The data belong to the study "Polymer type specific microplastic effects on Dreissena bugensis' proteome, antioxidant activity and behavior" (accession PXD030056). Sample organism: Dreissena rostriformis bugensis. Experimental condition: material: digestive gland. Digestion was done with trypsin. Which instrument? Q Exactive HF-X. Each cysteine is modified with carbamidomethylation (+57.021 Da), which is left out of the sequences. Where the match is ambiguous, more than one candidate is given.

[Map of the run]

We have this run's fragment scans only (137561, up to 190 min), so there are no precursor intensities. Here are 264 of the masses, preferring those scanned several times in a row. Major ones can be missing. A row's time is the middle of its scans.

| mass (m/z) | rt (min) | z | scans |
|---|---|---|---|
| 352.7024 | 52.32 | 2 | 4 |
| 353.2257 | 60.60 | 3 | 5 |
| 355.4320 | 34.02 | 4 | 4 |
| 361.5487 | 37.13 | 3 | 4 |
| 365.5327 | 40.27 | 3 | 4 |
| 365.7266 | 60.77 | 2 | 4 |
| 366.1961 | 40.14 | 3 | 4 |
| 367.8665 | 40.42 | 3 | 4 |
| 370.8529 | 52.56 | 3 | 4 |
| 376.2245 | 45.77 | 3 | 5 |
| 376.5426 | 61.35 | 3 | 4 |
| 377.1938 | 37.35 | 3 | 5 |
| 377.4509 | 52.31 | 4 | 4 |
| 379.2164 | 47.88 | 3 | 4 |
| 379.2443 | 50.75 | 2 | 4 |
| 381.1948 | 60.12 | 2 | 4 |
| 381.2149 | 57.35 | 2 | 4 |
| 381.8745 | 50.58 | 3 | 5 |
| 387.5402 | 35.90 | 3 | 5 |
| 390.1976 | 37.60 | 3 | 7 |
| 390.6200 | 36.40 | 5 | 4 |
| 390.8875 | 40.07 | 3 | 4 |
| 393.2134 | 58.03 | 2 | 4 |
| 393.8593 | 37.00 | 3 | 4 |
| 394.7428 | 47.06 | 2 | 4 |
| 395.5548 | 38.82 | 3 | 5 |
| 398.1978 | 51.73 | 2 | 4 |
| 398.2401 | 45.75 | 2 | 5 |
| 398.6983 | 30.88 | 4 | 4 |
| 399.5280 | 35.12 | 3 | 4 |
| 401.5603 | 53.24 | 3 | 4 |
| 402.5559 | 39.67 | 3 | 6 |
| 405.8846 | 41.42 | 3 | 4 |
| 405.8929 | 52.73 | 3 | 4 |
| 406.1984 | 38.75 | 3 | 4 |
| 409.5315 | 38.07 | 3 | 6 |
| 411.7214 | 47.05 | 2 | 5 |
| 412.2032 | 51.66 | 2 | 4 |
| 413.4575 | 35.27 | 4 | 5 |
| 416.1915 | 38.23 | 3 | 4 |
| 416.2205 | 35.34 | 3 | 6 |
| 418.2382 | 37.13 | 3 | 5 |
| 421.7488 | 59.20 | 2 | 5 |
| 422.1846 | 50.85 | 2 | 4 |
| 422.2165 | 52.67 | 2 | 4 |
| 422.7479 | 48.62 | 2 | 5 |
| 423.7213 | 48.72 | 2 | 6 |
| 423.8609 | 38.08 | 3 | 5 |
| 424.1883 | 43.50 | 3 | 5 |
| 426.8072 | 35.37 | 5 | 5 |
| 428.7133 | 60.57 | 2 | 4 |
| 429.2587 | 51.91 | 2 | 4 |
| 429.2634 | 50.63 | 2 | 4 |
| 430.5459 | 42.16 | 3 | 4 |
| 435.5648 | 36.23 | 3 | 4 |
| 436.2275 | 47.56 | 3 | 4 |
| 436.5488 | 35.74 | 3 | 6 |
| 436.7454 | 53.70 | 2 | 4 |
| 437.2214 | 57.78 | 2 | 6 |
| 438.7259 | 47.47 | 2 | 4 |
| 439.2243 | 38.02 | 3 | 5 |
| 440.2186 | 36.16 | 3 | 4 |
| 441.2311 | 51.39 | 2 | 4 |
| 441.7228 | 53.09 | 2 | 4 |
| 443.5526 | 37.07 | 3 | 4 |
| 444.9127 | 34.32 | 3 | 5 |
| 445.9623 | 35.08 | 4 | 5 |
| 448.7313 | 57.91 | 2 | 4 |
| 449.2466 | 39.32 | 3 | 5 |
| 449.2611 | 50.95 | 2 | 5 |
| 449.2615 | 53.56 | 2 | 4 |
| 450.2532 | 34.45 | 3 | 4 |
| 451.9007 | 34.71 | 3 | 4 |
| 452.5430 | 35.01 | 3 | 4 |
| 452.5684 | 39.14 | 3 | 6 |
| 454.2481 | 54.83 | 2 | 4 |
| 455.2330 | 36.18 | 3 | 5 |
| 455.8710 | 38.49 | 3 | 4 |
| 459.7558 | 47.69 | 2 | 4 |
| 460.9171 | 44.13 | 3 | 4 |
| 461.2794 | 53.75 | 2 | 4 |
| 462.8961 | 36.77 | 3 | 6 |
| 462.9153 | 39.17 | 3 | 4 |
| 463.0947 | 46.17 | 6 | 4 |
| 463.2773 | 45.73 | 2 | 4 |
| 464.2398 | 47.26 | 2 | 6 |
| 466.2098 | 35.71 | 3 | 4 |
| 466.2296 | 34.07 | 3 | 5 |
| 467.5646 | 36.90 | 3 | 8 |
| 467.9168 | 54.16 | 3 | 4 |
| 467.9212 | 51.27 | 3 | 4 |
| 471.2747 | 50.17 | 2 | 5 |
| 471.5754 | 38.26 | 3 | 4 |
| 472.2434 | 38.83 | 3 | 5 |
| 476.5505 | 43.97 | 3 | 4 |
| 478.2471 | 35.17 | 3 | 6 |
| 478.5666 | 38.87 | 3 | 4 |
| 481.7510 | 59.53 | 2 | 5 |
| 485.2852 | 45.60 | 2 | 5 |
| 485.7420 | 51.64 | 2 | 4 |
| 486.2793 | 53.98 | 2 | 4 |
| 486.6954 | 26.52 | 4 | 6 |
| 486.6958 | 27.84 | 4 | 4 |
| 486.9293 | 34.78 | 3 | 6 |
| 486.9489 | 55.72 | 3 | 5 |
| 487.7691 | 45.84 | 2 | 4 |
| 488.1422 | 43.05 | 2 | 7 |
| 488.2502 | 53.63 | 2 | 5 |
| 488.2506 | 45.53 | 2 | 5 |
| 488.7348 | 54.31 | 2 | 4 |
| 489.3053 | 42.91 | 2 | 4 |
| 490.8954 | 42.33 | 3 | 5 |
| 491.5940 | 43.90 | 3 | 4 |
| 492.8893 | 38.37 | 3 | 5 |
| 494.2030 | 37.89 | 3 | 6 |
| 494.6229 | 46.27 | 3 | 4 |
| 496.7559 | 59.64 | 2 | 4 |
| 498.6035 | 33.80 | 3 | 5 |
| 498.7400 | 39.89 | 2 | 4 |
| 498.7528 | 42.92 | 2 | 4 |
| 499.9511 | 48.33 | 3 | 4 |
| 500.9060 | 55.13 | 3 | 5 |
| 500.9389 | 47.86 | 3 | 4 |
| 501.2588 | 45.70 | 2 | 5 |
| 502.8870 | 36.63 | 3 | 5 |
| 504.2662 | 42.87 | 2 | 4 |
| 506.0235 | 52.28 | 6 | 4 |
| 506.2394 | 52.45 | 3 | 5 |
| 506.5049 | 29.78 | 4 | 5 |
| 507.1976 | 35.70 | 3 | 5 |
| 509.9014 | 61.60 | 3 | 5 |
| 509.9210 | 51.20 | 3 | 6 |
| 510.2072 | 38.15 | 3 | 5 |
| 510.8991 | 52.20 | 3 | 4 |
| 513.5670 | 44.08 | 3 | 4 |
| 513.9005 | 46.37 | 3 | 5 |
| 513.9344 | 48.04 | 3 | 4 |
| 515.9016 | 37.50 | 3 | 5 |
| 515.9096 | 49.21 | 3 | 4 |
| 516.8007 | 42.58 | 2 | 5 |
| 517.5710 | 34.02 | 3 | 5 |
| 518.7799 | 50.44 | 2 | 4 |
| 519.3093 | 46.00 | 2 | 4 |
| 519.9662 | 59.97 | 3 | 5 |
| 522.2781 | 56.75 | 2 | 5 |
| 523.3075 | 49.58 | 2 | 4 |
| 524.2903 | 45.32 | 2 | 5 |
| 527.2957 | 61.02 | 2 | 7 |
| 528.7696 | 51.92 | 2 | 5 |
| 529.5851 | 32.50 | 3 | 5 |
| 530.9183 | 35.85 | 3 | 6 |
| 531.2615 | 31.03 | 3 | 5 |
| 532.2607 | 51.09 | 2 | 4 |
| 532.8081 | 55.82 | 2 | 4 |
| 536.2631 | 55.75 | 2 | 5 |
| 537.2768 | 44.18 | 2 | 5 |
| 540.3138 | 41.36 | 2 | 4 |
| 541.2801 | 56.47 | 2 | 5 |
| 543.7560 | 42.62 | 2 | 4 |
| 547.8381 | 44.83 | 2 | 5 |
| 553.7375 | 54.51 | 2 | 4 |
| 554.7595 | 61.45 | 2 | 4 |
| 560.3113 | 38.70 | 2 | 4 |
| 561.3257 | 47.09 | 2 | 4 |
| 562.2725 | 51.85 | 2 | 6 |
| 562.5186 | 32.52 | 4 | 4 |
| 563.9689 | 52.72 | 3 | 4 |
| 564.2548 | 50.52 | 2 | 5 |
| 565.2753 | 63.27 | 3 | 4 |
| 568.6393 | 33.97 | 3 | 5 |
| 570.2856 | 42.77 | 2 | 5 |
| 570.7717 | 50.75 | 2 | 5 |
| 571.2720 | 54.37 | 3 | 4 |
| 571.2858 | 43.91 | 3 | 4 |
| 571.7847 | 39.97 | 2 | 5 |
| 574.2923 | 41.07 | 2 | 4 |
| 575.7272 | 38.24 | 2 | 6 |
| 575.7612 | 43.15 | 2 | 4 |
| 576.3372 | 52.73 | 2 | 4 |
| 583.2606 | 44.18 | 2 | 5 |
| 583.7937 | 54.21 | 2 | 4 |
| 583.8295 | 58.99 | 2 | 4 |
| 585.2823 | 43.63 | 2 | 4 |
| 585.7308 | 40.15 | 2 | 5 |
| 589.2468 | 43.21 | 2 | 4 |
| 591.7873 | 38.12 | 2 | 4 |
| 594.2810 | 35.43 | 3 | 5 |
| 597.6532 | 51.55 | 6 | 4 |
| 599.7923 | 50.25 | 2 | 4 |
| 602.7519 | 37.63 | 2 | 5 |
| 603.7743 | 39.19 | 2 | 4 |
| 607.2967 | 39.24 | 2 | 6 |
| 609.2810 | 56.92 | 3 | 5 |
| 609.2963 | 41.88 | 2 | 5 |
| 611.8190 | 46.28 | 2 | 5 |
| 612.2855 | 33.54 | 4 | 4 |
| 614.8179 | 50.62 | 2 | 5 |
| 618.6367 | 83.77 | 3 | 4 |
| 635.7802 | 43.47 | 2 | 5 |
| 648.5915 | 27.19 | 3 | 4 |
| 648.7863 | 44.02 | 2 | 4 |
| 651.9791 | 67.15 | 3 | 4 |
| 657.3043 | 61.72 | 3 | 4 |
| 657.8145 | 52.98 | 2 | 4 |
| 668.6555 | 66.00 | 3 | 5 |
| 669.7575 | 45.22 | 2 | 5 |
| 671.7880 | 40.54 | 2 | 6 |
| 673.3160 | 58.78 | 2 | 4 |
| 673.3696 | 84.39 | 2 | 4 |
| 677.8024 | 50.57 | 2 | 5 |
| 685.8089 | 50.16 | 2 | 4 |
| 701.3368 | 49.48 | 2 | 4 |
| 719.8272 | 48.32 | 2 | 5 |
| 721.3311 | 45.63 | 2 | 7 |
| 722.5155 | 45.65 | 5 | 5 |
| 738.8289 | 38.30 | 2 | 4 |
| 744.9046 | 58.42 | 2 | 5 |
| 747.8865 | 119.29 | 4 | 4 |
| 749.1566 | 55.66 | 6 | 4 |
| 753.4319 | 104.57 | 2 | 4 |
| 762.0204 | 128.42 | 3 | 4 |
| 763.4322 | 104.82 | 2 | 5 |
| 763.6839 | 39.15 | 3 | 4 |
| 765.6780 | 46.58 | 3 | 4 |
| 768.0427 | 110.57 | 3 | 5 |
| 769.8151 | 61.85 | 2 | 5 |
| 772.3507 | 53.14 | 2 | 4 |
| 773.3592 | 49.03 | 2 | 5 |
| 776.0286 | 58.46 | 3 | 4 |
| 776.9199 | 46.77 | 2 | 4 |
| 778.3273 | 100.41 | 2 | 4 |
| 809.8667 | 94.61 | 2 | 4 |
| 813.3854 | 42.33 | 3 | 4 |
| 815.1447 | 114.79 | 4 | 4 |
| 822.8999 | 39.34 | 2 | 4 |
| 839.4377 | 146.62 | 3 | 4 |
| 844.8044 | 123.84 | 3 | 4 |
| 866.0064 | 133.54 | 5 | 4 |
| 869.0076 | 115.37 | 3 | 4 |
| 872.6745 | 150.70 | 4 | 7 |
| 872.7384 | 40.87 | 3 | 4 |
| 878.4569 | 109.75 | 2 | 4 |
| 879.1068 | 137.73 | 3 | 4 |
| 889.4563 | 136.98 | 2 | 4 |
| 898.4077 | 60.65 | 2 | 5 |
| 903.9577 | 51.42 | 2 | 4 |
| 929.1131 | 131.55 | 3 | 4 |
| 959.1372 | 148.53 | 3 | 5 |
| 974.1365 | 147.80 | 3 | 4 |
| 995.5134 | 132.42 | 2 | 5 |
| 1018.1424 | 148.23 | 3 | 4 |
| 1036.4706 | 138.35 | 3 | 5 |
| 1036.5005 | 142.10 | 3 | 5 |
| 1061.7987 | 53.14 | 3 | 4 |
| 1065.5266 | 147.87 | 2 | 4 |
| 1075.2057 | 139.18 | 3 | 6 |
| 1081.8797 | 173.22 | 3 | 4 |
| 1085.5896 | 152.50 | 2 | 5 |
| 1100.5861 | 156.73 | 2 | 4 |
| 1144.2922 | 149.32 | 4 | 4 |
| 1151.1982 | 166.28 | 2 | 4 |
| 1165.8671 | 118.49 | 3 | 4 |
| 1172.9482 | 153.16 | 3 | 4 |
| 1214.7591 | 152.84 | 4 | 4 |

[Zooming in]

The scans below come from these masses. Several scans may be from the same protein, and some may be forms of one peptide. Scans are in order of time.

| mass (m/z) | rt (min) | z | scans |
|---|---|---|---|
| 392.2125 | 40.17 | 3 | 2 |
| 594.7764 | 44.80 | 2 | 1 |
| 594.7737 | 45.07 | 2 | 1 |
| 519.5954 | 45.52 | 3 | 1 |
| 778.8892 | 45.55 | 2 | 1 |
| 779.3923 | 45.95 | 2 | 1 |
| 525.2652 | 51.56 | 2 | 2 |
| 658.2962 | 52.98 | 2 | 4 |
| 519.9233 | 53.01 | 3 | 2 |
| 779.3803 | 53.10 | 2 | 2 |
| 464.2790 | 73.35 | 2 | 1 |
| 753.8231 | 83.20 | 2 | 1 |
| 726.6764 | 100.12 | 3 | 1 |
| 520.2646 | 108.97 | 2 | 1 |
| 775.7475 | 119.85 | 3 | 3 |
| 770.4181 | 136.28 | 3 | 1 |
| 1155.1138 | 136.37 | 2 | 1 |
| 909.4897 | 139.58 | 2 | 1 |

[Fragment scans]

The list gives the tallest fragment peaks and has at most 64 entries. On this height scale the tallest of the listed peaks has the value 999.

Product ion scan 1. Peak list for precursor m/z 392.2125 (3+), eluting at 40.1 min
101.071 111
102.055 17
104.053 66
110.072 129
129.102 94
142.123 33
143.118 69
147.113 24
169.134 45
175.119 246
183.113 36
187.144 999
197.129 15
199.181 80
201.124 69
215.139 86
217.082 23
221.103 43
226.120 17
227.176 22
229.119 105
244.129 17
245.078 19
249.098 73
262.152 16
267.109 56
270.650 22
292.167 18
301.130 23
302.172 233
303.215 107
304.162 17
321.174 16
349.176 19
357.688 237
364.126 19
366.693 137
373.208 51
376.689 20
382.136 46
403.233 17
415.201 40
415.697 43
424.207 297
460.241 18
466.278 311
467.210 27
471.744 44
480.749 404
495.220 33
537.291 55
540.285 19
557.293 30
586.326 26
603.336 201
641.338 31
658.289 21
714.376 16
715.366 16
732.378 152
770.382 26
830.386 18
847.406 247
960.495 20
Assignment: TLLEDHYKR
How sure: tentative, 55%
Runners-up: TLLDEHYKR (tentative, 40%)
Peak annotations, taking the likeliest candidate: [(187.144, "a2"), (480.749, "y7²⁺"), (466.278, "y3"), (424.207, "y6²⁺"), (847.406, "y6"), (175.119, "y1"), (302.172, "y4²⁺"), (603.336, "y4"), (110.072, "immonium H"), (303.215, "y2"), (215.139, "b2"), (199.181, "internal-LL-CO"), (537.291, "y8²⁺"), (382.136, "internal-EDH"), (471.744, "y7-H2O²⁺"), (415.697, "y6-NH3²⁺"), (415.201, "y6-H2O²⁺"), (495.220, "internal-LEDH"), (217.082, "internal-ED-CO"), (301.130, "internal-HY"), (227.176, "internal-LL"), (960.495, "y7"), (245.078, "internal-ED"), (364.126, "internal-EDH-H2O"), (292.167, "internal-YK"), (830.386, "y6-NH3"), (102.055, "immonium E"), (197.129, "b2-H2O")]
Probable co-eluting peptide: DGMVETHVER, charge 3, m/z 391.52; its peaks: y2 304.162, y3 403.233, y4 540.285, y5 641.338, y6 770.382

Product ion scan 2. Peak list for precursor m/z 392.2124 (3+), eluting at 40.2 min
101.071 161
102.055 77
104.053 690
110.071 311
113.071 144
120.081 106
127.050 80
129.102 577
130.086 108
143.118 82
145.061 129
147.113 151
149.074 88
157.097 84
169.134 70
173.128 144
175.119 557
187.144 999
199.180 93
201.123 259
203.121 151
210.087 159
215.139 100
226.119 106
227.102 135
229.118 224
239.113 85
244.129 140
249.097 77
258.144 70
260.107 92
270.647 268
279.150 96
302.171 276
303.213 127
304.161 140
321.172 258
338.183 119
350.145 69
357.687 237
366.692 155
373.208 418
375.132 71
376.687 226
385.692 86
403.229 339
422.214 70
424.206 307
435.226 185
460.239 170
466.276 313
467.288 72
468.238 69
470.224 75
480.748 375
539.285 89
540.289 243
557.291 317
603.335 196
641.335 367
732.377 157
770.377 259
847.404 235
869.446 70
Assignment: TLLEDHYKR
How sure: good, 90%
Runners-up: TLLDEHYKR (speculative, 10%)
Peak annotations, taking the likeliest candidate: [(187.144, "a2"), (175.119, "y1"), (480.748, "y7²⁺"), (466.276, "y3"), (110.071, "immonium H"), (424.206, "y6²⁺"), (302.171, "y4²⁺"), (847.404, "y6"), (603.335, "y4"), (303.213, "y2"), (215.139, "b2"), (102.055, "immonium E")]
Probable co-eluting peptide: DGMVETHVER, charge 3, m/z 391.52; its peaks: y2 304.161, y3 403.229, y4 540.289, y5 641.335, y6 770.377, y7 869.446

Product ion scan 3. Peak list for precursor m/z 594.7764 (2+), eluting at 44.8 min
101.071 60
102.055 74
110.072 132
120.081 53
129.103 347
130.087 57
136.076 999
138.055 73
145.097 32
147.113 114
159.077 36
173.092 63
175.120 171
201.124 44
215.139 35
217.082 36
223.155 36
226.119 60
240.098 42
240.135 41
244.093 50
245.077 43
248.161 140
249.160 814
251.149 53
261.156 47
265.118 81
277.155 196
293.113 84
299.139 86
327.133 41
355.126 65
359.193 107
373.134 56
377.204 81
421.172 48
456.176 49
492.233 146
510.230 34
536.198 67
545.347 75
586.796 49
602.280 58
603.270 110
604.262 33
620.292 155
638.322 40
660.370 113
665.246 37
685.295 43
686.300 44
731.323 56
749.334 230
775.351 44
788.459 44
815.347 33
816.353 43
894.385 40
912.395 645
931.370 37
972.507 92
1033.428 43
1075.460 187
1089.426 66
Assignment: IYYEQDETK
How sure: firm, 99%
Runners-up: n/a
Peak annotations: [(136.076, "immonium Y"), (249.160, "a2"), (912.395, "y7"), (129.103, "y1-H2O"), (749.334, "y6"), (277.155, "b2"), (1075.460, "y8"), (620.292, "y5"), (492.233, "y4"), (248.161, "y2"), (147.113, "y1"), (359.193, "y3-H2O"), (299.139, "internal-YY-CO"), (293.113, "internal-YE"), (265.118, "internal-YE-CO"), (377.204, "y3"), (102.055, "immonium E"), (536.198, "internal-YEQD"), (355.126, "internal-EQD-H2O"), (101.071, "immonium Q"), (602.280, "y5-H2O"), (130.087, "y1-NH3"), (731.323, "y6-H2O"), (373.134, "internal-EQD"), (244.093, "internal-QD"), (456.176, "internal-YYE"), (421.172, "internal-YEQ"), (245.077, "internal-DE"), (327.133, "internal-YY"), (894.385, "y7-H2O"), (217.082, "internal-DE-CO")]

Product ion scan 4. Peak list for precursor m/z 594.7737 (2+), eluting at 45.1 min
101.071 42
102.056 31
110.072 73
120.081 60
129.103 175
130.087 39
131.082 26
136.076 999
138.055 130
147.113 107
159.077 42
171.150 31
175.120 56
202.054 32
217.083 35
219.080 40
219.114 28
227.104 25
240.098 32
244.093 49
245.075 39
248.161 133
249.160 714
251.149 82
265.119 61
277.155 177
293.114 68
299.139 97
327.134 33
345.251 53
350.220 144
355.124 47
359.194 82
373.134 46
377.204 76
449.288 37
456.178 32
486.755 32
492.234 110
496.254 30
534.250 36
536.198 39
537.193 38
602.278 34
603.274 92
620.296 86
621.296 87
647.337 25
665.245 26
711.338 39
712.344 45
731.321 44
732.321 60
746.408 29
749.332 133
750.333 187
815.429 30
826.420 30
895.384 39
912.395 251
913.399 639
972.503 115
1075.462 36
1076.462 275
Same precursor as scan 3 and at about the same time. The peaks in common include that scan's y1, y2, y3, y4, y5, y6, y7 and y8.
Assignment: IYYEQDETK
How sure: firm, 99%
Runners-up: n/a
Peak annotations: [(136.076, "immonium Y"), (249.160, "a2"), (912.395, "y7"), (277.155, "b2"), (129.103, "y1-H2O"), (749.332, "y6"), (248.161, "y2"), (492.234, "y4"), (147.113, "y1"), (299.139, "internal-YY-CO"), (620.296, "y5"), (359.194, "y3-H2O"), (377.204, "y3"), (293.114, "internal-YE"), (265.119, "internal-YE-CO"), (244.093, "internal-QD"), (355.124, "internal-EQD-H2O"), (373.134, "internal-EQD"), (731.321, "y6-H2O"), (101.071, "immonium Q"), (536.198, "internal-YEQD"), (130.087, "y1-NH3"), (1075.462, "y8"), (602.278, "y5-H2O"), (327.134, "internal-YY"), (456.178, "internal-YYE"), (102.056, "immonium E")]

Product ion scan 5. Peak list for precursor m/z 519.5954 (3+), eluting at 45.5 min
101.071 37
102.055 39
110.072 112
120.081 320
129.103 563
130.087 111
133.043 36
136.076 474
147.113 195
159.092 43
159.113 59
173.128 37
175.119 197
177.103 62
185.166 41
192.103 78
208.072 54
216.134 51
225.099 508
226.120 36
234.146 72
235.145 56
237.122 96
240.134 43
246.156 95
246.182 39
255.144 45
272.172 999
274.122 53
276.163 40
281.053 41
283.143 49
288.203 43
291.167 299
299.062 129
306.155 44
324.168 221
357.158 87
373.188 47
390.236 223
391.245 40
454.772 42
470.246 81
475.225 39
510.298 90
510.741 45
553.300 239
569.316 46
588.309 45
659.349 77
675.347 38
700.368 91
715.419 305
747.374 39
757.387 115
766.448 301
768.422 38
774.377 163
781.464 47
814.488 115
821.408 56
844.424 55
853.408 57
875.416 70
Assignment: LKENNGGSGFYVGSK
How sure: firm, 99%
Runners-up: n/a
Peak annotations: [(129.103, "y1-H2O"), (136.076, "immonium Y"), (120.081, "immonium F"), (291.167, "y3"), (553.300, "y5"), (390.236, "y4"), (147.113, "y1"), (757.387, "y7"), (130.087, "y1-NH3"), (700.368, "y6"), (234.146, "y2"), (844.424, "y8"), (216.134, "y2-H2O"), (102.055, "immonium E")]

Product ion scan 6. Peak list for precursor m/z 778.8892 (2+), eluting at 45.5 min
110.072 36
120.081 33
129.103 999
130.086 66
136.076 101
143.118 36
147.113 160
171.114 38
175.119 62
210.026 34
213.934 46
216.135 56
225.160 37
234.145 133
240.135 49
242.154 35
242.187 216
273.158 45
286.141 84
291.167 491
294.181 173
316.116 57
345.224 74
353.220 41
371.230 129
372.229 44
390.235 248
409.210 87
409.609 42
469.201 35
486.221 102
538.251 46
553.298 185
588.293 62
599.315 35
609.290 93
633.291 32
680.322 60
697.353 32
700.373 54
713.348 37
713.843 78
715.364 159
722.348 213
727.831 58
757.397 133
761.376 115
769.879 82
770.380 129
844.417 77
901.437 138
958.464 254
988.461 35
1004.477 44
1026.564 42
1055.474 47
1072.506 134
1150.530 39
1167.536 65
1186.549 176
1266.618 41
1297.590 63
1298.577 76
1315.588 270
Same neutral mass as scan 5, at another charge and at about the same time. Shared peaks include that scan's y1, y2, y3, y4, y5, y6, y7 and y8.
Assignment: LKENNGGSGFYVGSK
How sure: firm, 99%
Runners-up: n/a
Peak annotations: [(129.103, "y1-H2O"), (291.167, "y3"), (1315.588, "y13"), (958.464, "y10"), (390.235, "y4"), (242.187, "b2"), (722.348, "y14²⁺"), (553.298, "y5"), (1186.549, "y12"), (147.113, "y1"), (901.437, "y9"), (1072.506, "y11"), (757.397, "y7"), (234.145, "y2"), (770.380, "precursor-NH3²⁺"), (371.230, "b3"), (136.076, "immonium Y"), (769.879, "precursor-H2O²⁺"), (713.843, "y14-NH3²⁺"), (844.417, "y8"), (1298.577, "y13-NH3"), (130.086, "y1-NH3"), (1167.536, "b11"), (1297.590, "y13-H2O"), (216.135, "y2-H2O"), (700.373, "y6"), (1055.474, "y11-NH3"), (273.158, "y3-H2O"), (1004.477, "b10"), (372.229, "y4-H2O"), (1266.618, "b12"), (353.220, "b3-H2O"), (1150.530, "b11-NH3"), (713.348, "b7"), (225.160, "b2-NH3"), (599.315, "b5"), (120.081, "immonium F")]

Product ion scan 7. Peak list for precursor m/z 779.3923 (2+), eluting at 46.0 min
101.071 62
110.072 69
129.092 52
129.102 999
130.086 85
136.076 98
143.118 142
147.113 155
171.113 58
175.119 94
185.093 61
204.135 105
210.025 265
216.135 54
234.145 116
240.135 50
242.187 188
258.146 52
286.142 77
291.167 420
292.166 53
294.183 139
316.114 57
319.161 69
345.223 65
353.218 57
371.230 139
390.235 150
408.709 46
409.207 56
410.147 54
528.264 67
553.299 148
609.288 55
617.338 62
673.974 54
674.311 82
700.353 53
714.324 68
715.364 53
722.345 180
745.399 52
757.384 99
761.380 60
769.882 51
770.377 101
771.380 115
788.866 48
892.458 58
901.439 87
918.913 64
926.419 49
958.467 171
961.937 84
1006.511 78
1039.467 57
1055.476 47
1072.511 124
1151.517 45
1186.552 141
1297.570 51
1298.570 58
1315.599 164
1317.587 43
Assignment: LKENNGGSGFYVGSK picked at isotope +1
How sure: firm, 99%
Runners-up: n/a
Peak annotations: [(129.102, "y1-H2O"), (291.167, "y3"), (242.187, "b2"), (722.345, "y14²⁺"), (958.467, "y10"), (1315.599, "y13"), (147.113, "y1"), (390.235, "y4"), (553.299, "y5"), (1186.552, "y12"), (371.230, "b3"), (1072.511, "y11"), (234.145, "y2"), (770.377, "precursor-NH3²⁺"), (757.384, "y7"), (136.076, "immonium Y"), (901.439, "y9"), (130.086, "y1-NH3"), (1298.570, "y13-NH3"), (353.218, "b3-H2O"), (216.135, "y2-H2O"), (258.146, "internal-KE"), (769.882, "precursor-H2O²⁺"), (1297.570, "y13-H2O"), (240.135, "internal-KE-H2O"), (1055.476, "y11-NH3")]

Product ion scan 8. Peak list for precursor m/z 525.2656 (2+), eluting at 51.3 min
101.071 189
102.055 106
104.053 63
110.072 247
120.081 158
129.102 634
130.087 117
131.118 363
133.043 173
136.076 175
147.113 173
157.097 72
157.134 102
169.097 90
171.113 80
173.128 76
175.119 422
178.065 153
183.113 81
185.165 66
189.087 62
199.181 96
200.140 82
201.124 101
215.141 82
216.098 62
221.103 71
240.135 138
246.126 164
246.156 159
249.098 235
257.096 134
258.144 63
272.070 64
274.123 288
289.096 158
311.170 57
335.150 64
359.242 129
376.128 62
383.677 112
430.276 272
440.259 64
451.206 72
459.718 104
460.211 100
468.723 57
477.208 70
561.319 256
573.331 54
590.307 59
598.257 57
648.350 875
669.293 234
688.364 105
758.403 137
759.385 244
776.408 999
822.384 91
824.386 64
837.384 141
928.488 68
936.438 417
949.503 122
Assignment: ICQSMAIAR
How sure: firm, 99%
Runners-up: n/a
Peak annotations: [(776.408, "y7"), (648.350, "y6"), (175.119, "y1"), (936.438, "y8"), (274.123, "b2"), (430.276, "y4"), (561.319, "y5"), (759.385, "y7-NH3"), (101.071, "immonium Q"), (133.043, "immonium C(cam)"), (246.126, "a2"), (246.156, "y2"), (289.096, "internal-CQ"), (758.403, "y7-H2O"), (359.242, "y3"), (459.718, "y8-H2O²⁺"), (460.211, "y8-NH3²⁺"), (104.053, "immonium M"), (376.128, "internal-CQS"), (216.098, "internal-QS"), (468.723, "y8²⁺")]

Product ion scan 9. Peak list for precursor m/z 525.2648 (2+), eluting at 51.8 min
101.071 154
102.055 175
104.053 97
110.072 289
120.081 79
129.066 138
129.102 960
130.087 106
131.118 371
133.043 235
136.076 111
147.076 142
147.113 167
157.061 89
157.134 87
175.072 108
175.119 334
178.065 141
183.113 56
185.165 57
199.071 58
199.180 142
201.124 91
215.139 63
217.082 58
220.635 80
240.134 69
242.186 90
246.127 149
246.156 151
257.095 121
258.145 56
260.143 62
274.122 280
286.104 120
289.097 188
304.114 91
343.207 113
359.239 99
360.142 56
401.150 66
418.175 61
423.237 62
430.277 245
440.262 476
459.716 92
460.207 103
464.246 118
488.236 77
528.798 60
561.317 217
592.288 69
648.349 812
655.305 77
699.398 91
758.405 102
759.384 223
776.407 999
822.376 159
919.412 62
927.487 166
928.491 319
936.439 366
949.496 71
The same precursor as scan 8 and at about the same time. Recurring here: scan 8's y1, y2, y3, y4, y5, y6, y7 and y8.
Assignment: ICQSMAIAR
How sure: firm, 99%
Runners-up: n/a
Peak annotations: [(776.407, "y7"), (648.349, "y6"), (936.439, "y8"), (175.119, "y1"), (274.122, "b2"), (430.277, "y4"), (133.043, "immonium C(cam)"), (759.384, "y7-NH3"), (561.317, "y5"), (101.071, "immonium Q"), (246.156, "y2"), (246.127, "a2"), (460.207, "y8-NH3²⁺"), (359.239, "y3"), (104.053, "immonium M"), (459.716, "y8-H2O²⁺"), (919.412, "y8-NH3"), (418.175, "internal-QSMA")]
Probable co-eluting peptide: SSEVLKPMMKPPAR, charge 3, m/z 524.29; its peaks: b2 175.072, b3 304.114, y3 343.207, y4 440.262, y6 699.398, y8 927.487

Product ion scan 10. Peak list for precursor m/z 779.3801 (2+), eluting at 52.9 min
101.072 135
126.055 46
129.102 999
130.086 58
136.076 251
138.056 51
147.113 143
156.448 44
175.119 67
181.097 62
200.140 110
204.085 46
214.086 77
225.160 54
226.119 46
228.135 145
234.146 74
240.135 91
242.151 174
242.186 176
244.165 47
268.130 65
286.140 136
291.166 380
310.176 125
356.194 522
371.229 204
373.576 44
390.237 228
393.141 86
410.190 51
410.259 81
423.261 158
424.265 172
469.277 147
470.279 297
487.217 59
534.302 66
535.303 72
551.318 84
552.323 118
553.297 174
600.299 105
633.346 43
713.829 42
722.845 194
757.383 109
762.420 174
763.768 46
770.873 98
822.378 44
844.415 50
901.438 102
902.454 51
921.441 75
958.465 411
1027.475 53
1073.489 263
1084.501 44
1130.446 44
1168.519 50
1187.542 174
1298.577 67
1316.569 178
Against scan 5, this peptide measures about 0.98 Da heavier. The peaks in common include that scan's y1, y2, y3, y4, y5, y7 and y8.
Assignment: LKENN(deam)GGSGFYVGSK
How sure: firm, 99%
Runners-up: n/a
Peak annotations: [(129.102, "y1-H2O"), (958.465, "y10"), (291.166, "y3"), (1073.489, "y11"), (136.076, "immonium Y"), (390.237, "y4"), (371.229, "b3"), (722.845, "y14²⁺"), (1316.569, "y13"), (242.186, "b2"), (1187.542, "y12"), (553.297, "y5"), (147.113, "y1"), (757.383, "y7"), (600.299, "b5"), (901.438, "y9"), (770.873, "precursor-NH3²⁺"), (234.146, "y2"), (1298.577, "y13-H2O"), (487.217, "internal-KENN(deam)"), (130.086, "y1-NH3"), (225.160, "b2-NH3"), (1168.519, "b11"), (844.415, "y8"), (713.829, "y14-H2O²⁺")]

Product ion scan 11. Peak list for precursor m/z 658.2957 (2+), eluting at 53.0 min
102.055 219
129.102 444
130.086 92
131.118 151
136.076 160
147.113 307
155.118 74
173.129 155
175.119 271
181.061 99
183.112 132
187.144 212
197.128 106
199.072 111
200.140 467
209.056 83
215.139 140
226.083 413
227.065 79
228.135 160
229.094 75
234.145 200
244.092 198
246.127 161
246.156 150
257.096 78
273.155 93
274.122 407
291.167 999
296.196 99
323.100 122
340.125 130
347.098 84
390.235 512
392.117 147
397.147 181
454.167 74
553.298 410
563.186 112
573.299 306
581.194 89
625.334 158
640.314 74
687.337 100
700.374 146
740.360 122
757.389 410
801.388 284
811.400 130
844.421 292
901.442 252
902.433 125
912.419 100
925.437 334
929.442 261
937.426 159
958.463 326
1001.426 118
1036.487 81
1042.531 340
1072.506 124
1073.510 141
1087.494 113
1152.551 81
Against scan 6, this peptide measures about 241.19 Da lighter. Recurring here: that scan's y3, y4, y5, y7, y8, y9, y10 and y11.
Assignment: ENNGGSGFYVGSK
How sure: firm, 99%
Runners-up: n/a
Peak annotations: [(291.167, "y3"), (390.235, "y4"), (129.102, "y1-H2O"), (226.083, "b2-H2O"), (757.389, "y7"), (553.298, "y5"), (958.463, "y10"), (147.113, "y1"), (844.421, "y8"), (901.442, "y9"), (102.055, "a1"), (234.145, "y2"), (244.092, "b2"), (397.147, "b4-H2O"), (136.076, "immonium Y"), (1073.510, "y11 isotope"), (340.125, "b3-H2O"), (1072.506, "y11"), (740.360, "y7-NH3"), (273.155, "y3-H2O"), (130.086, "y1-NH3"), (227.065, "b2-NH3"), (229.094, "internal-NN"), (454.167, "b5-H2O")]

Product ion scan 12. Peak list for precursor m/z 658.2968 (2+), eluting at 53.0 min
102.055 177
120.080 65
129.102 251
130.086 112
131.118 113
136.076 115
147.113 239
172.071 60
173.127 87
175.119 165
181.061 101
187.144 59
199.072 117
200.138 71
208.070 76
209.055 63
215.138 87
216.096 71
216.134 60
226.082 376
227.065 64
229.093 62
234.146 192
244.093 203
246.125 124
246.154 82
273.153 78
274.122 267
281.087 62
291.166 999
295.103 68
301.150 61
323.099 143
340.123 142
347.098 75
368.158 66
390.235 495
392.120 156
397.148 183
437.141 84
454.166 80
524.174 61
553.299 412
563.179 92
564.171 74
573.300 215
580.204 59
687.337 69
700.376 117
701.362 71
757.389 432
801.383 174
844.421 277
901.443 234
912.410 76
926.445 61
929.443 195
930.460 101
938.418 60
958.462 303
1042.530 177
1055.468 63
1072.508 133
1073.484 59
The same precursor as scan 11 and at about the same time. The peaks in common include that scan's y3, y4, y5, y7, y8, y9, y10 and y11.
Assignment: ENNGGSGFYVGSK
How sure: firm, 99%
Runners-up: n/a
Peak annotations: [(291.166, "y3"), (390.235, "y4"), (757.389, "y7"), (553.299, "y5"), (226.082, "b2-H2O"), (958.462, "y10"), (844.421, "y8"), (129.102, "y1-H2O"), (147.113, "y1"), (901.443, "y9"), (244.093, "b2"), (234.146, "y2"), (397.148, "b4-H2O"), (102.055, "a1"), (340.123, "b3-H2O"), (1072.508, "y11"), (136.076, "immonium Y"), (130.086, "y1-NH3"), (454.166, "b5-H2O"), (273.153, "y3-H2O"), (216.096, "a2"), (368.158, "internal-GFY"), (120.080, "immonium F"), (227.065, "b2-NH3"), (229.093, "internal-NN"), (172.071, "internal-NG"), (216.134, "y2-H2O")]

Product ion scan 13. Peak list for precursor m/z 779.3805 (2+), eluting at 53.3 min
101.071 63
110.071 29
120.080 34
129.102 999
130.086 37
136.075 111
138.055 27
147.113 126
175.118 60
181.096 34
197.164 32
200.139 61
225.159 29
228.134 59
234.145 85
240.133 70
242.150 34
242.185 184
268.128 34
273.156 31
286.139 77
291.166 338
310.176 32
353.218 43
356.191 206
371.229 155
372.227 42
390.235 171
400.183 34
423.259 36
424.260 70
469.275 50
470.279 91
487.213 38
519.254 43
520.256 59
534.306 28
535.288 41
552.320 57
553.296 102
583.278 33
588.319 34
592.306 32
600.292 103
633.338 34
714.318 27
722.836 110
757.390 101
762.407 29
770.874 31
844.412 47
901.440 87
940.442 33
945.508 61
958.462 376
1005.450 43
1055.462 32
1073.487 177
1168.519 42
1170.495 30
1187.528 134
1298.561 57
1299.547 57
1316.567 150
Same precursor as scan 10 and at about the same time. The peaks in common include scan 10's y7, y8, y9, y10, y11, y12, y13 and y14²⁺.
Assignment: LKENN(deam)GGSGFYVGSK
How sure: firm, 99%
Runners-up: n/a
Peak annotations: [(129.102, "y1-H2O"), (958.462, "y10"), (291.166, "y3"), (242.185, "b2"), (1073.487, "y11"), (390.235, "y4"), (371.229, "b3"), (1316.567, "y13"), (1187.528, "y12"), (147.113, "y1"), (136.075, "immonium Y"), (722.836, "y14²⁺"), (600.292, "b5"), (553.296, "y5"), (757.390, "y7"), (901.440, "y9"), (234.145, "y2"), (1298.561, "y13-H2O"), (1299.547, "y13-NH3"), (844.412, "y8"), (353.218, "b3-H2O"), (1005.450, "b10"), (1168.519, "b11"), (372.227, "y4-H2O"), (535.288, "y5-H2O"), (487.213, "internal-KENN(deam)"), (130.086, "y1-NH3"), (120.080, "immonium F"), (940.442, "y10-H2O"), (583.278, "b5-NH3"), (1055.462, "y11-H2O"), (770.874, "precursor-NH3²⁺"), (273.156, "y3-H2O"), (1170.495, "y12-NH3"), (225.159, "b2-NH3"), (714.318, "y14-NH3²⁺")]

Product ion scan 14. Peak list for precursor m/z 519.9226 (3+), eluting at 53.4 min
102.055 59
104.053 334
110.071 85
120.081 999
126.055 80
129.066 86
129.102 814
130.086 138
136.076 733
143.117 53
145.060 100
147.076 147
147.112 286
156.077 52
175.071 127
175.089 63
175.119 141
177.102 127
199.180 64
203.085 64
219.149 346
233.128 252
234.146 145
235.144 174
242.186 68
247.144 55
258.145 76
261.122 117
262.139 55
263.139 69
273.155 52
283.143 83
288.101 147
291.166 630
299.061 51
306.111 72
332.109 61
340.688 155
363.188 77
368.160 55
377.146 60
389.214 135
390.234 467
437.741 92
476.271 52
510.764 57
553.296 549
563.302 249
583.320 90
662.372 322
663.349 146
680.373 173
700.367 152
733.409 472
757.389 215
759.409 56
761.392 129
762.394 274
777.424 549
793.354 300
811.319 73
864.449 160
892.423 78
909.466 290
The same neutral mass as scan 10, at another charge and at about the same time. Recurring here: scan 10's b2, y1, y2, y3, y4, y5 and y7.
Assignment: LKENN(deam)GGSGFYVGSK
How sure: fair, 80%
Runners-up: LKEN(deam)NGGSGFYVGSK (speculative, 15%)
Peak annotations, taking the likeliest candidate: [(120.081, "immonium F"), (129.102, "y1-H2O"), (136.076, "immonium Y"), (291.166, "y3"), (553.296, "y5"), (390.234, "y4"), (147.112, "y1"), (757.389, "y7"), (700.367, "y6"), (234.146, "y2"), (130.086, "y1-NH3"), (242.186, "b2"), (102.055, "immonium E"), (368.160, "internal-GFY"), (273.155, "y3-H2O")]

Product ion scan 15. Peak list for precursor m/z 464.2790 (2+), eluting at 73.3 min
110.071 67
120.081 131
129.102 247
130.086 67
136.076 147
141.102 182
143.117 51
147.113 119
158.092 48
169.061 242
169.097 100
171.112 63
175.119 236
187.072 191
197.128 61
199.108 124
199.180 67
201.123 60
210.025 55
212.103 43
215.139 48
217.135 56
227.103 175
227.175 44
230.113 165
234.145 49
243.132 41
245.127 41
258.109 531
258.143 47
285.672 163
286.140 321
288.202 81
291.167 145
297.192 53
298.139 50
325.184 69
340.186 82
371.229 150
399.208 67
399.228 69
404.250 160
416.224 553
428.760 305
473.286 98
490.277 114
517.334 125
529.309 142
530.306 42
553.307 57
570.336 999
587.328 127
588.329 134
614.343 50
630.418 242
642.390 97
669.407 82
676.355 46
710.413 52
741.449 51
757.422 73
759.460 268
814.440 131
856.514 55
Assignment: APELLLGSK
How sure: firm, 99%
Runners-up: n/a
Peak annotations: [(428.760, "y8²⁺"), (759.460, "y7"), (129.102, "y1-H2O"), (630.418, "y6"), (141.102, "a2"), (404.250, "y4"), (371.229, "y7-H2O²⁺"), (291.167, "y3"), (517.334, "y5"), (147.113, "y1"), (169.097, "b2"), (340.186, "internal-PEL"), (130.086, "y1-NH3"), (856.514, "y8"), (741.449, "y7-H2O"), (298.139, "b3"), (234.145, "y2"), (258.143, "internal-LGS")]

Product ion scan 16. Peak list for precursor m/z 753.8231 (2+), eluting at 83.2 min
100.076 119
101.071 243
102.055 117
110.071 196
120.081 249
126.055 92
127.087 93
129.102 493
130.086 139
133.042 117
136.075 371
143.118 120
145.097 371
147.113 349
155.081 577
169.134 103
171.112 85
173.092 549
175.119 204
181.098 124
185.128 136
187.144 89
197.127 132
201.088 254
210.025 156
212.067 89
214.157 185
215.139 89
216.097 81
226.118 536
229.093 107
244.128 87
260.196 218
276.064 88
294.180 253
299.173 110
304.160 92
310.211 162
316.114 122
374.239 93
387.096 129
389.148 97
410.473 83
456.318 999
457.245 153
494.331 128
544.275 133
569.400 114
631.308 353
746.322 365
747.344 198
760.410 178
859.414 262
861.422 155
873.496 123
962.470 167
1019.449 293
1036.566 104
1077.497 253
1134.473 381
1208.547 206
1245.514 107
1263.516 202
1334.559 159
Assignment: ATAEDCLDSSYFK
How sure: firm, 99%
Runners-up: n/a
Peak annotations: [(155.081, "b2-H2O"), (173.092, "b2"), (226.118, "b3-H2O"), (129.102, "y1-H2O"), (1134.473, "y9"), (136.075, "immonium Y"), (145.097, "a2"), (631.308, "y5"), (147.113, "y1"), (1019.449, "y8"), (859.414, "y7"), (201.088, "internal-AE"), (294.180, "y2"), (120.081, "immonium F"), (1263.516, "y10"), (1334.559, "y11"), (457.245, "y3"), (130.086, "y1-NH3"), (544.275, "y4"), (316.114, "internal-AED"), (133.042, "immonium C(cam)"), (102.055, "immonium E"), (1245.514, "y10-H2O"), (389.148, "internal-DCL"), (276.064, "internal-DC"), (244.128, "b3")]

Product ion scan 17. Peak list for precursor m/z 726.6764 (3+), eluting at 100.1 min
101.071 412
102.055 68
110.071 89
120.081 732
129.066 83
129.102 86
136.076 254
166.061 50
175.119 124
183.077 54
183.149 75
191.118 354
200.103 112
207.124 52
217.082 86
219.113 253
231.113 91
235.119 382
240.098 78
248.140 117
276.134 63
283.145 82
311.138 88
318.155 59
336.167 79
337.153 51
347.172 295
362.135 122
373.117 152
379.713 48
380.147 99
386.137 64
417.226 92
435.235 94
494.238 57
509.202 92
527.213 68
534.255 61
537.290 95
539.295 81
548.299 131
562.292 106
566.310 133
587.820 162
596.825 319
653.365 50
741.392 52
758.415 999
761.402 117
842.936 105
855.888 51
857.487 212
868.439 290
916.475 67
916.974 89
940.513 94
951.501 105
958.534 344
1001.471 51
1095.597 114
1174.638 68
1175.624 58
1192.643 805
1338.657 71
Assignment: EQPLPCDPELMPSFPQHR
How sure: fair, 75%
Runners-up: none of these (speculative, 25%)
Peak annotations: [(120.081, "immonium F"), (101.071, "immonium Q"), (868.439, "y7"), (175.119, "y1"), (537.290, "y4"), (110.071, "immonium H"), (240.098, "b2-H2O"), (1338.657, "y11"), (102.055, "a1"), (855.888, "y14²⁺"), (337.153, "b3-H2O")]

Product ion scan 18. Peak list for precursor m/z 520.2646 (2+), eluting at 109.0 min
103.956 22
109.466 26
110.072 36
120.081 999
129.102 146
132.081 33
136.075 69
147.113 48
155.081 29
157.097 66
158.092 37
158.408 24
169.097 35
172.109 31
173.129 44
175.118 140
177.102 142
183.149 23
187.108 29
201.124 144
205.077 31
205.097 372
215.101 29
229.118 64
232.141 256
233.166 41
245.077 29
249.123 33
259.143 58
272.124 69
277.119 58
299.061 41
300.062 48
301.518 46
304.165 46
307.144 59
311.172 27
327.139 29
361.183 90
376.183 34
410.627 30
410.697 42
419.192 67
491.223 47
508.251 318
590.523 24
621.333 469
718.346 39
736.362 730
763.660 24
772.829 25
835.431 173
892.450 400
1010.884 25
Assignment: unknown

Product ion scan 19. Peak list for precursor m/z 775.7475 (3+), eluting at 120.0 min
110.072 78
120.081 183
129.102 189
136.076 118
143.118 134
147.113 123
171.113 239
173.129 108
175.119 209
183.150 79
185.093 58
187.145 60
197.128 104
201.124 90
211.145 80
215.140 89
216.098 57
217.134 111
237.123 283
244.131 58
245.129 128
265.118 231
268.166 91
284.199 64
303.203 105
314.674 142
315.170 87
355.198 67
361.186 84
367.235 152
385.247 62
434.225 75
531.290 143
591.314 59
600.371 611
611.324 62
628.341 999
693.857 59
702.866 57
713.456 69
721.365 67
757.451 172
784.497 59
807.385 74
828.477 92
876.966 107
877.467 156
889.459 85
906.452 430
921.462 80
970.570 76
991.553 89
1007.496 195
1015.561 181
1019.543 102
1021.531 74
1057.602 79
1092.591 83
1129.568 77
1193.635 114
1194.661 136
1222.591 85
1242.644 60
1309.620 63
Assignment: VAITVNTADVM(ox)HSWAIPSLGVK
How sure: firm, 99%
Runners-up: n/a
Peak annotations: [(600.371, "y6"), (171.113, "b2"), (129.102, "y1-H2O"), (367.235, "b4-H2O"), (1194.661, "y11"), (143.118, "a2"), (147.113, "y1"), (303.203, "y3"), (921.462, "y17²⁺"), (1057.602, "y10"), (110.072, "immonium H"), (970.570, "y9"), (1021.531, "y19²⁺"), (713.456, "y7"), (355.198, "internal-PSLG"), (284.199, "b3"), (385.247, "b4"), (784.497, "y8")]

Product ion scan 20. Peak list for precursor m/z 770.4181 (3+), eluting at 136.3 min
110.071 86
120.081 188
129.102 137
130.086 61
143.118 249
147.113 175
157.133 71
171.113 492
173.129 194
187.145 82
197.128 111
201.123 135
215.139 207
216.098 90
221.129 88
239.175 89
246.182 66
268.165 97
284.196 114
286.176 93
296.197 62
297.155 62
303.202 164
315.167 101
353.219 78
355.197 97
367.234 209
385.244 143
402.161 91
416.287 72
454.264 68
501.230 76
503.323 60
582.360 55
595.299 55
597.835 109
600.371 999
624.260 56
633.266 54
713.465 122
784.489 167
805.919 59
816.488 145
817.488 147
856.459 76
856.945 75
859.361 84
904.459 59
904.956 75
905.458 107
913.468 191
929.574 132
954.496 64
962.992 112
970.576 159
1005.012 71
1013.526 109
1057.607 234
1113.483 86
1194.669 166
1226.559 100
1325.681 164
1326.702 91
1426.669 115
Compared with scan 19, the neutral mass is about 15.99 Da lighter. Shared peaks include that scan's y1, y3, y6, y7, y8, y9, y10 and y11. Moved by the same mass, divided by the ion's charge: scan 19's y17²⁺ to 913.468, y19²⁺ to 1013.526.
Assignment: VAITVNTADVMHSWAIPSLGVK
How sure: firm, 99%
Runners-up: n/a
Peak annotations: [(600.371, "y6"), (171.113, "b2"), (143.118, "a2"), (1057.607, "y10"), (367.234, "b4-H2O"), (215.139, "internal-IT"), (173.129, "internal-TV-CO"), (913.468, "y17²⁺"), (147.113, "y1"), (784.489, "y8"), (1194.669, "y11"), (303.202, "y3"), (970.576, "y9"), (385.244, "b4"), (129.102, "y1-H2O"), (201.123, "internal-TV"), (713.465, "y7"), (284.196, "b3"), (962.992, "y18²⁺"), (197.128, "internal-IT-H2O"), (597.835, "y11²⁺"), (1013.526, "y19²⁺"), (905.458, "y17-NH3²⁺ isotope"), (315.167, "internal-TVN"), (355.197, "internal-PSLG"), (286.176, "y3-NH3"), (402.161, "internal-NTAD"), (216.098, "internal-NT"), (110.071, "immonium H"), (187.145, "internal-IT-CO"), (904.956, "y17-NH3²⁺"), (416.287, "y4"), (1005.012, "y19-NH3²⁺"), (454.264, "internal-PSLGV"), (246.182, "y2"), (954.496, "y18-NH3²⁺"), (297.155, "internal-TVN-H2O"), (130.086, "y1-NH3"), (503.323, "y5"), (805.919, "y15²⁺"), (904.459, "y17-H2O²⁺"), (582.360, "y6-H2O")]

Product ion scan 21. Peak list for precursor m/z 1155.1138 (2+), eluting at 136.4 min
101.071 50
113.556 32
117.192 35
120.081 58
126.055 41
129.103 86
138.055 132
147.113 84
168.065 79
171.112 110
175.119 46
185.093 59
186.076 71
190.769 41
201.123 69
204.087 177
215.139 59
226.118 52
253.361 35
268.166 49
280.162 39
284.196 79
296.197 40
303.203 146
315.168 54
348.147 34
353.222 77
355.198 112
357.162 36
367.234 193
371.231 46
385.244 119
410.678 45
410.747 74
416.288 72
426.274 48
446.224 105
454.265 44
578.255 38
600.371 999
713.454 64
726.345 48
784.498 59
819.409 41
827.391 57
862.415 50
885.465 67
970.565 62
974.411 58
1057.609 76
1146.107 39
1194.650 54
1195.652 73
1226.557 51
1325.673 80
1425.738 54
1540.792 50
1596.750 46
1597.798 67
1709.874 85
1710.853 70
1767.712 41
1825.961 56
The same neutral mass as scan 20, at another charge and at about the same time. The peaks in common include that scan's y3, y4, y6, y7, y8, y9, y10 and y11.
Assignment: VAITVNTADVMHSWAIPSLGVK
How sure: firm, 99%
Runners-up: n/a
Peak annotations: [(600.371, "y6"), (367.234, "b4-H2O"), (303.203, "y3"), (385.244, "b4"), (355.198, "internal-PSLG"), (171.112, "b2"), (129.103, "y1-H2O"), (1709.874, "b16"), (147.113, "y1"), (284.196, "b3"), (1057.609, "y10"), (1195.652, "y11 isotope"), (416.288, "y4"), (201.123, "internal-TV"), (885.465, "b9"), (713.454, "y7"), (970.565, "y9"), (185.093, "internal-PS"), (784.498, "y8"), (215.139, "internal-IT"), (1825.961, "y17"), (315.168, "internal-TVN"), (1194.650, "y11"), (454.265, "internal-PSLGV"), (1146.107, "precursor-H2O²⁺")]

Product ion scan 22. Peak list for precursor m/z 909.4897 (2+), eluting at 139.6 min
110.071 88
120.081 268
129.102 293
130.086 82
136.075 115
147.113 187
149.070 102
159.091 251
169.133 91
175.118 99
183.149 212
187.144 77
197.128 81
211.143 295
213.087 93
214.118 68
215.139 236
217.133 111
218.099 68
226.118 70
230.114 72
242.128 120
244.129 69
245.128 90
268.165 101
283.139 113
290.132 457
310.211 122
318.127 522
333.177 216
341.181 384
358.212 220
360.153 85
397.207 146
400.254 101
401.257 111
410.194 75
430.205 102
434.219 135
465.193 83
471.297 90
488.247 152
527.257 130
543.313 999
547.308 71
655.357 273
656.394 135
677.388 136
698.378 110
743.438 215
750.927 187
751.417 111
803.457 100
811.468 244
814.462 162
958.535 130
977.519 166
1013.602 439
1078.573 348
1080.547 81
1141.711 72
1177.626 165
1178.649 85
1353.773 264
Assignment: WMFPDKPLFIPLGEK
How sure: firm, 99%
Runners-up: n/a
Peak annotations: [(543.313, "y5"), (318.127, "b2"), (290.132, "a2"), (1013.602, "y9"), (341.181, "internal-PDK"), (129.102, "y1-H2O"), (120.081, "immonium F"), (1353.773, "y12"), (159.091, "immonium W"), (358.212, "internal-PLF"), (333.177, "y3"), (147.113, "y1"), (750.927, "y13²⁺"), (488.247, "internal-FPDK"), (397.207, "internal-PLGE"), (677.388, "y12²⁺"), (656.394, "y6"), (268.165, "internal-PLG"), (803.457, "y7"), (471.297, "internal-PLFI"), (360.153, "internal-FPD"), (465.193, "b3"), (130.086, "y1-NH3")]

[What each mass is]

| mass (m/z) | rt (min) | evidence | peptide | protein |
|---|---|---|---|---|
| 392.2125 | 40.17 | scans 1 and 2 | TLLEDHYKR | Glutathione S-transferase (A0A9D4MMX5) |
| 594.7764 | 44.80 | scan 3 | IYYEQDETK | Glutathione S-transferase (A0A9D4MMX5) |
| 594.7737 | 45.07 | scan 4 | IYYEQDETK | Glutathione S-transferase (A0A9D4MMX5) |
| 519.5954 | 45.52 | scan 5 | LKENNGGSGFYVGSK | Glutathione S-transferase (A0A9D4MMX5) |
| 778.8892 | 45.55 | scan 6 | LKENNGGSGFYVGSK | Glutathione S-transferase (A0A9D4MMX5) |
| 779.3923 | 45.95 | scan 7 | LKENNGGSGFYVGSK picked at isotope +1 | Glutathione S-transferase (A0A9D4MMX5) |
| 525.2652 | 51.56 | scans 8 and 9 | ICQSMAIAR | Glutathione S-transferase (A0A9D4MMX5) |
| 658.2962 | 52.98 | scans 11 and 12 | ENNGGSGFYVGSK | Glutathione S-transferase (A0A9D4MMX5) |
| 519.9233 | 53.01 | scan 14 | LKENN(deam)GGSGFYVGSK (site uncertain) | Glutathione S-transferase (A0A9D4MMX5) |
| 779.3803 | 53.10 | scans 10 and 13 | LKENN(deam)GGSGFYVGSK | Glutathione S-transferase (A0A9D4MMX5) |
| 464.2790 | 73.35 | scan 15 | APELLLGSK | cyclin-dependent kinase (A0A9D4IHJ6) |
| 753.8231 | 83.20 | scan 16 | ATAEDCLDSSYFK | cyclin-dependent kinase (A0A9D4IHJ6) |
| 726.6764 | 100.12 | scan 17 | EQPLPCDPELMPSFPQHR (uncertain) | cyclin-dependent kinase (A0A9D4IHJ6), if the peptide is right |
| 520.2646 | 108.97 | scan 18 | not assigned | - |
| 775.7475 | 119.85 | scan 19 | VAITVNTADVM(ox)HSWAIPSLGVK | COX2 |
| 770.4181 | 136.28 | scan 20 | VAITVNTADVMHSWAIPSLGVK | COX2 |
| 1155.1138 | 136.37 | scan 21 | VAITVNTADVMHSWAIPSLGVK | COX2 |
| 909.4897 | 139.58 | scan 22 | WMFPDKPLFIPLGEK | COX2 |

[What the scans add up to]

- Scans 2, 3, 4, 5, 6, 7, 8, 9, 10, 11, 12, 13 and 14: 5 peptides of Glutathione S-transferase (DPMN_004070, A0A9D4MMX5, Dreissena polymorpha). These scans cover residues 61-69, 106-114, 138-152 and 183-191 of its 210 residues. Scan 1 may belong here too.
- Scans 15 and 16: 2 peptides of cyclin-dependent kinase (DPMN_173418, A0A9D4IHJ6, Dreissena polymorpha). These scans cover residues 213-221 and 319-331 of its 389 residues. Scan 17 may belong here too.
- Scans 19, 20, 21 and 22: 2 peptides of Cytochrome c oxidase subunit 2 (COX2, A0A1P8NLX1, Dreissena polymorpha). These scans cover residues 199-235 of its 440 residues.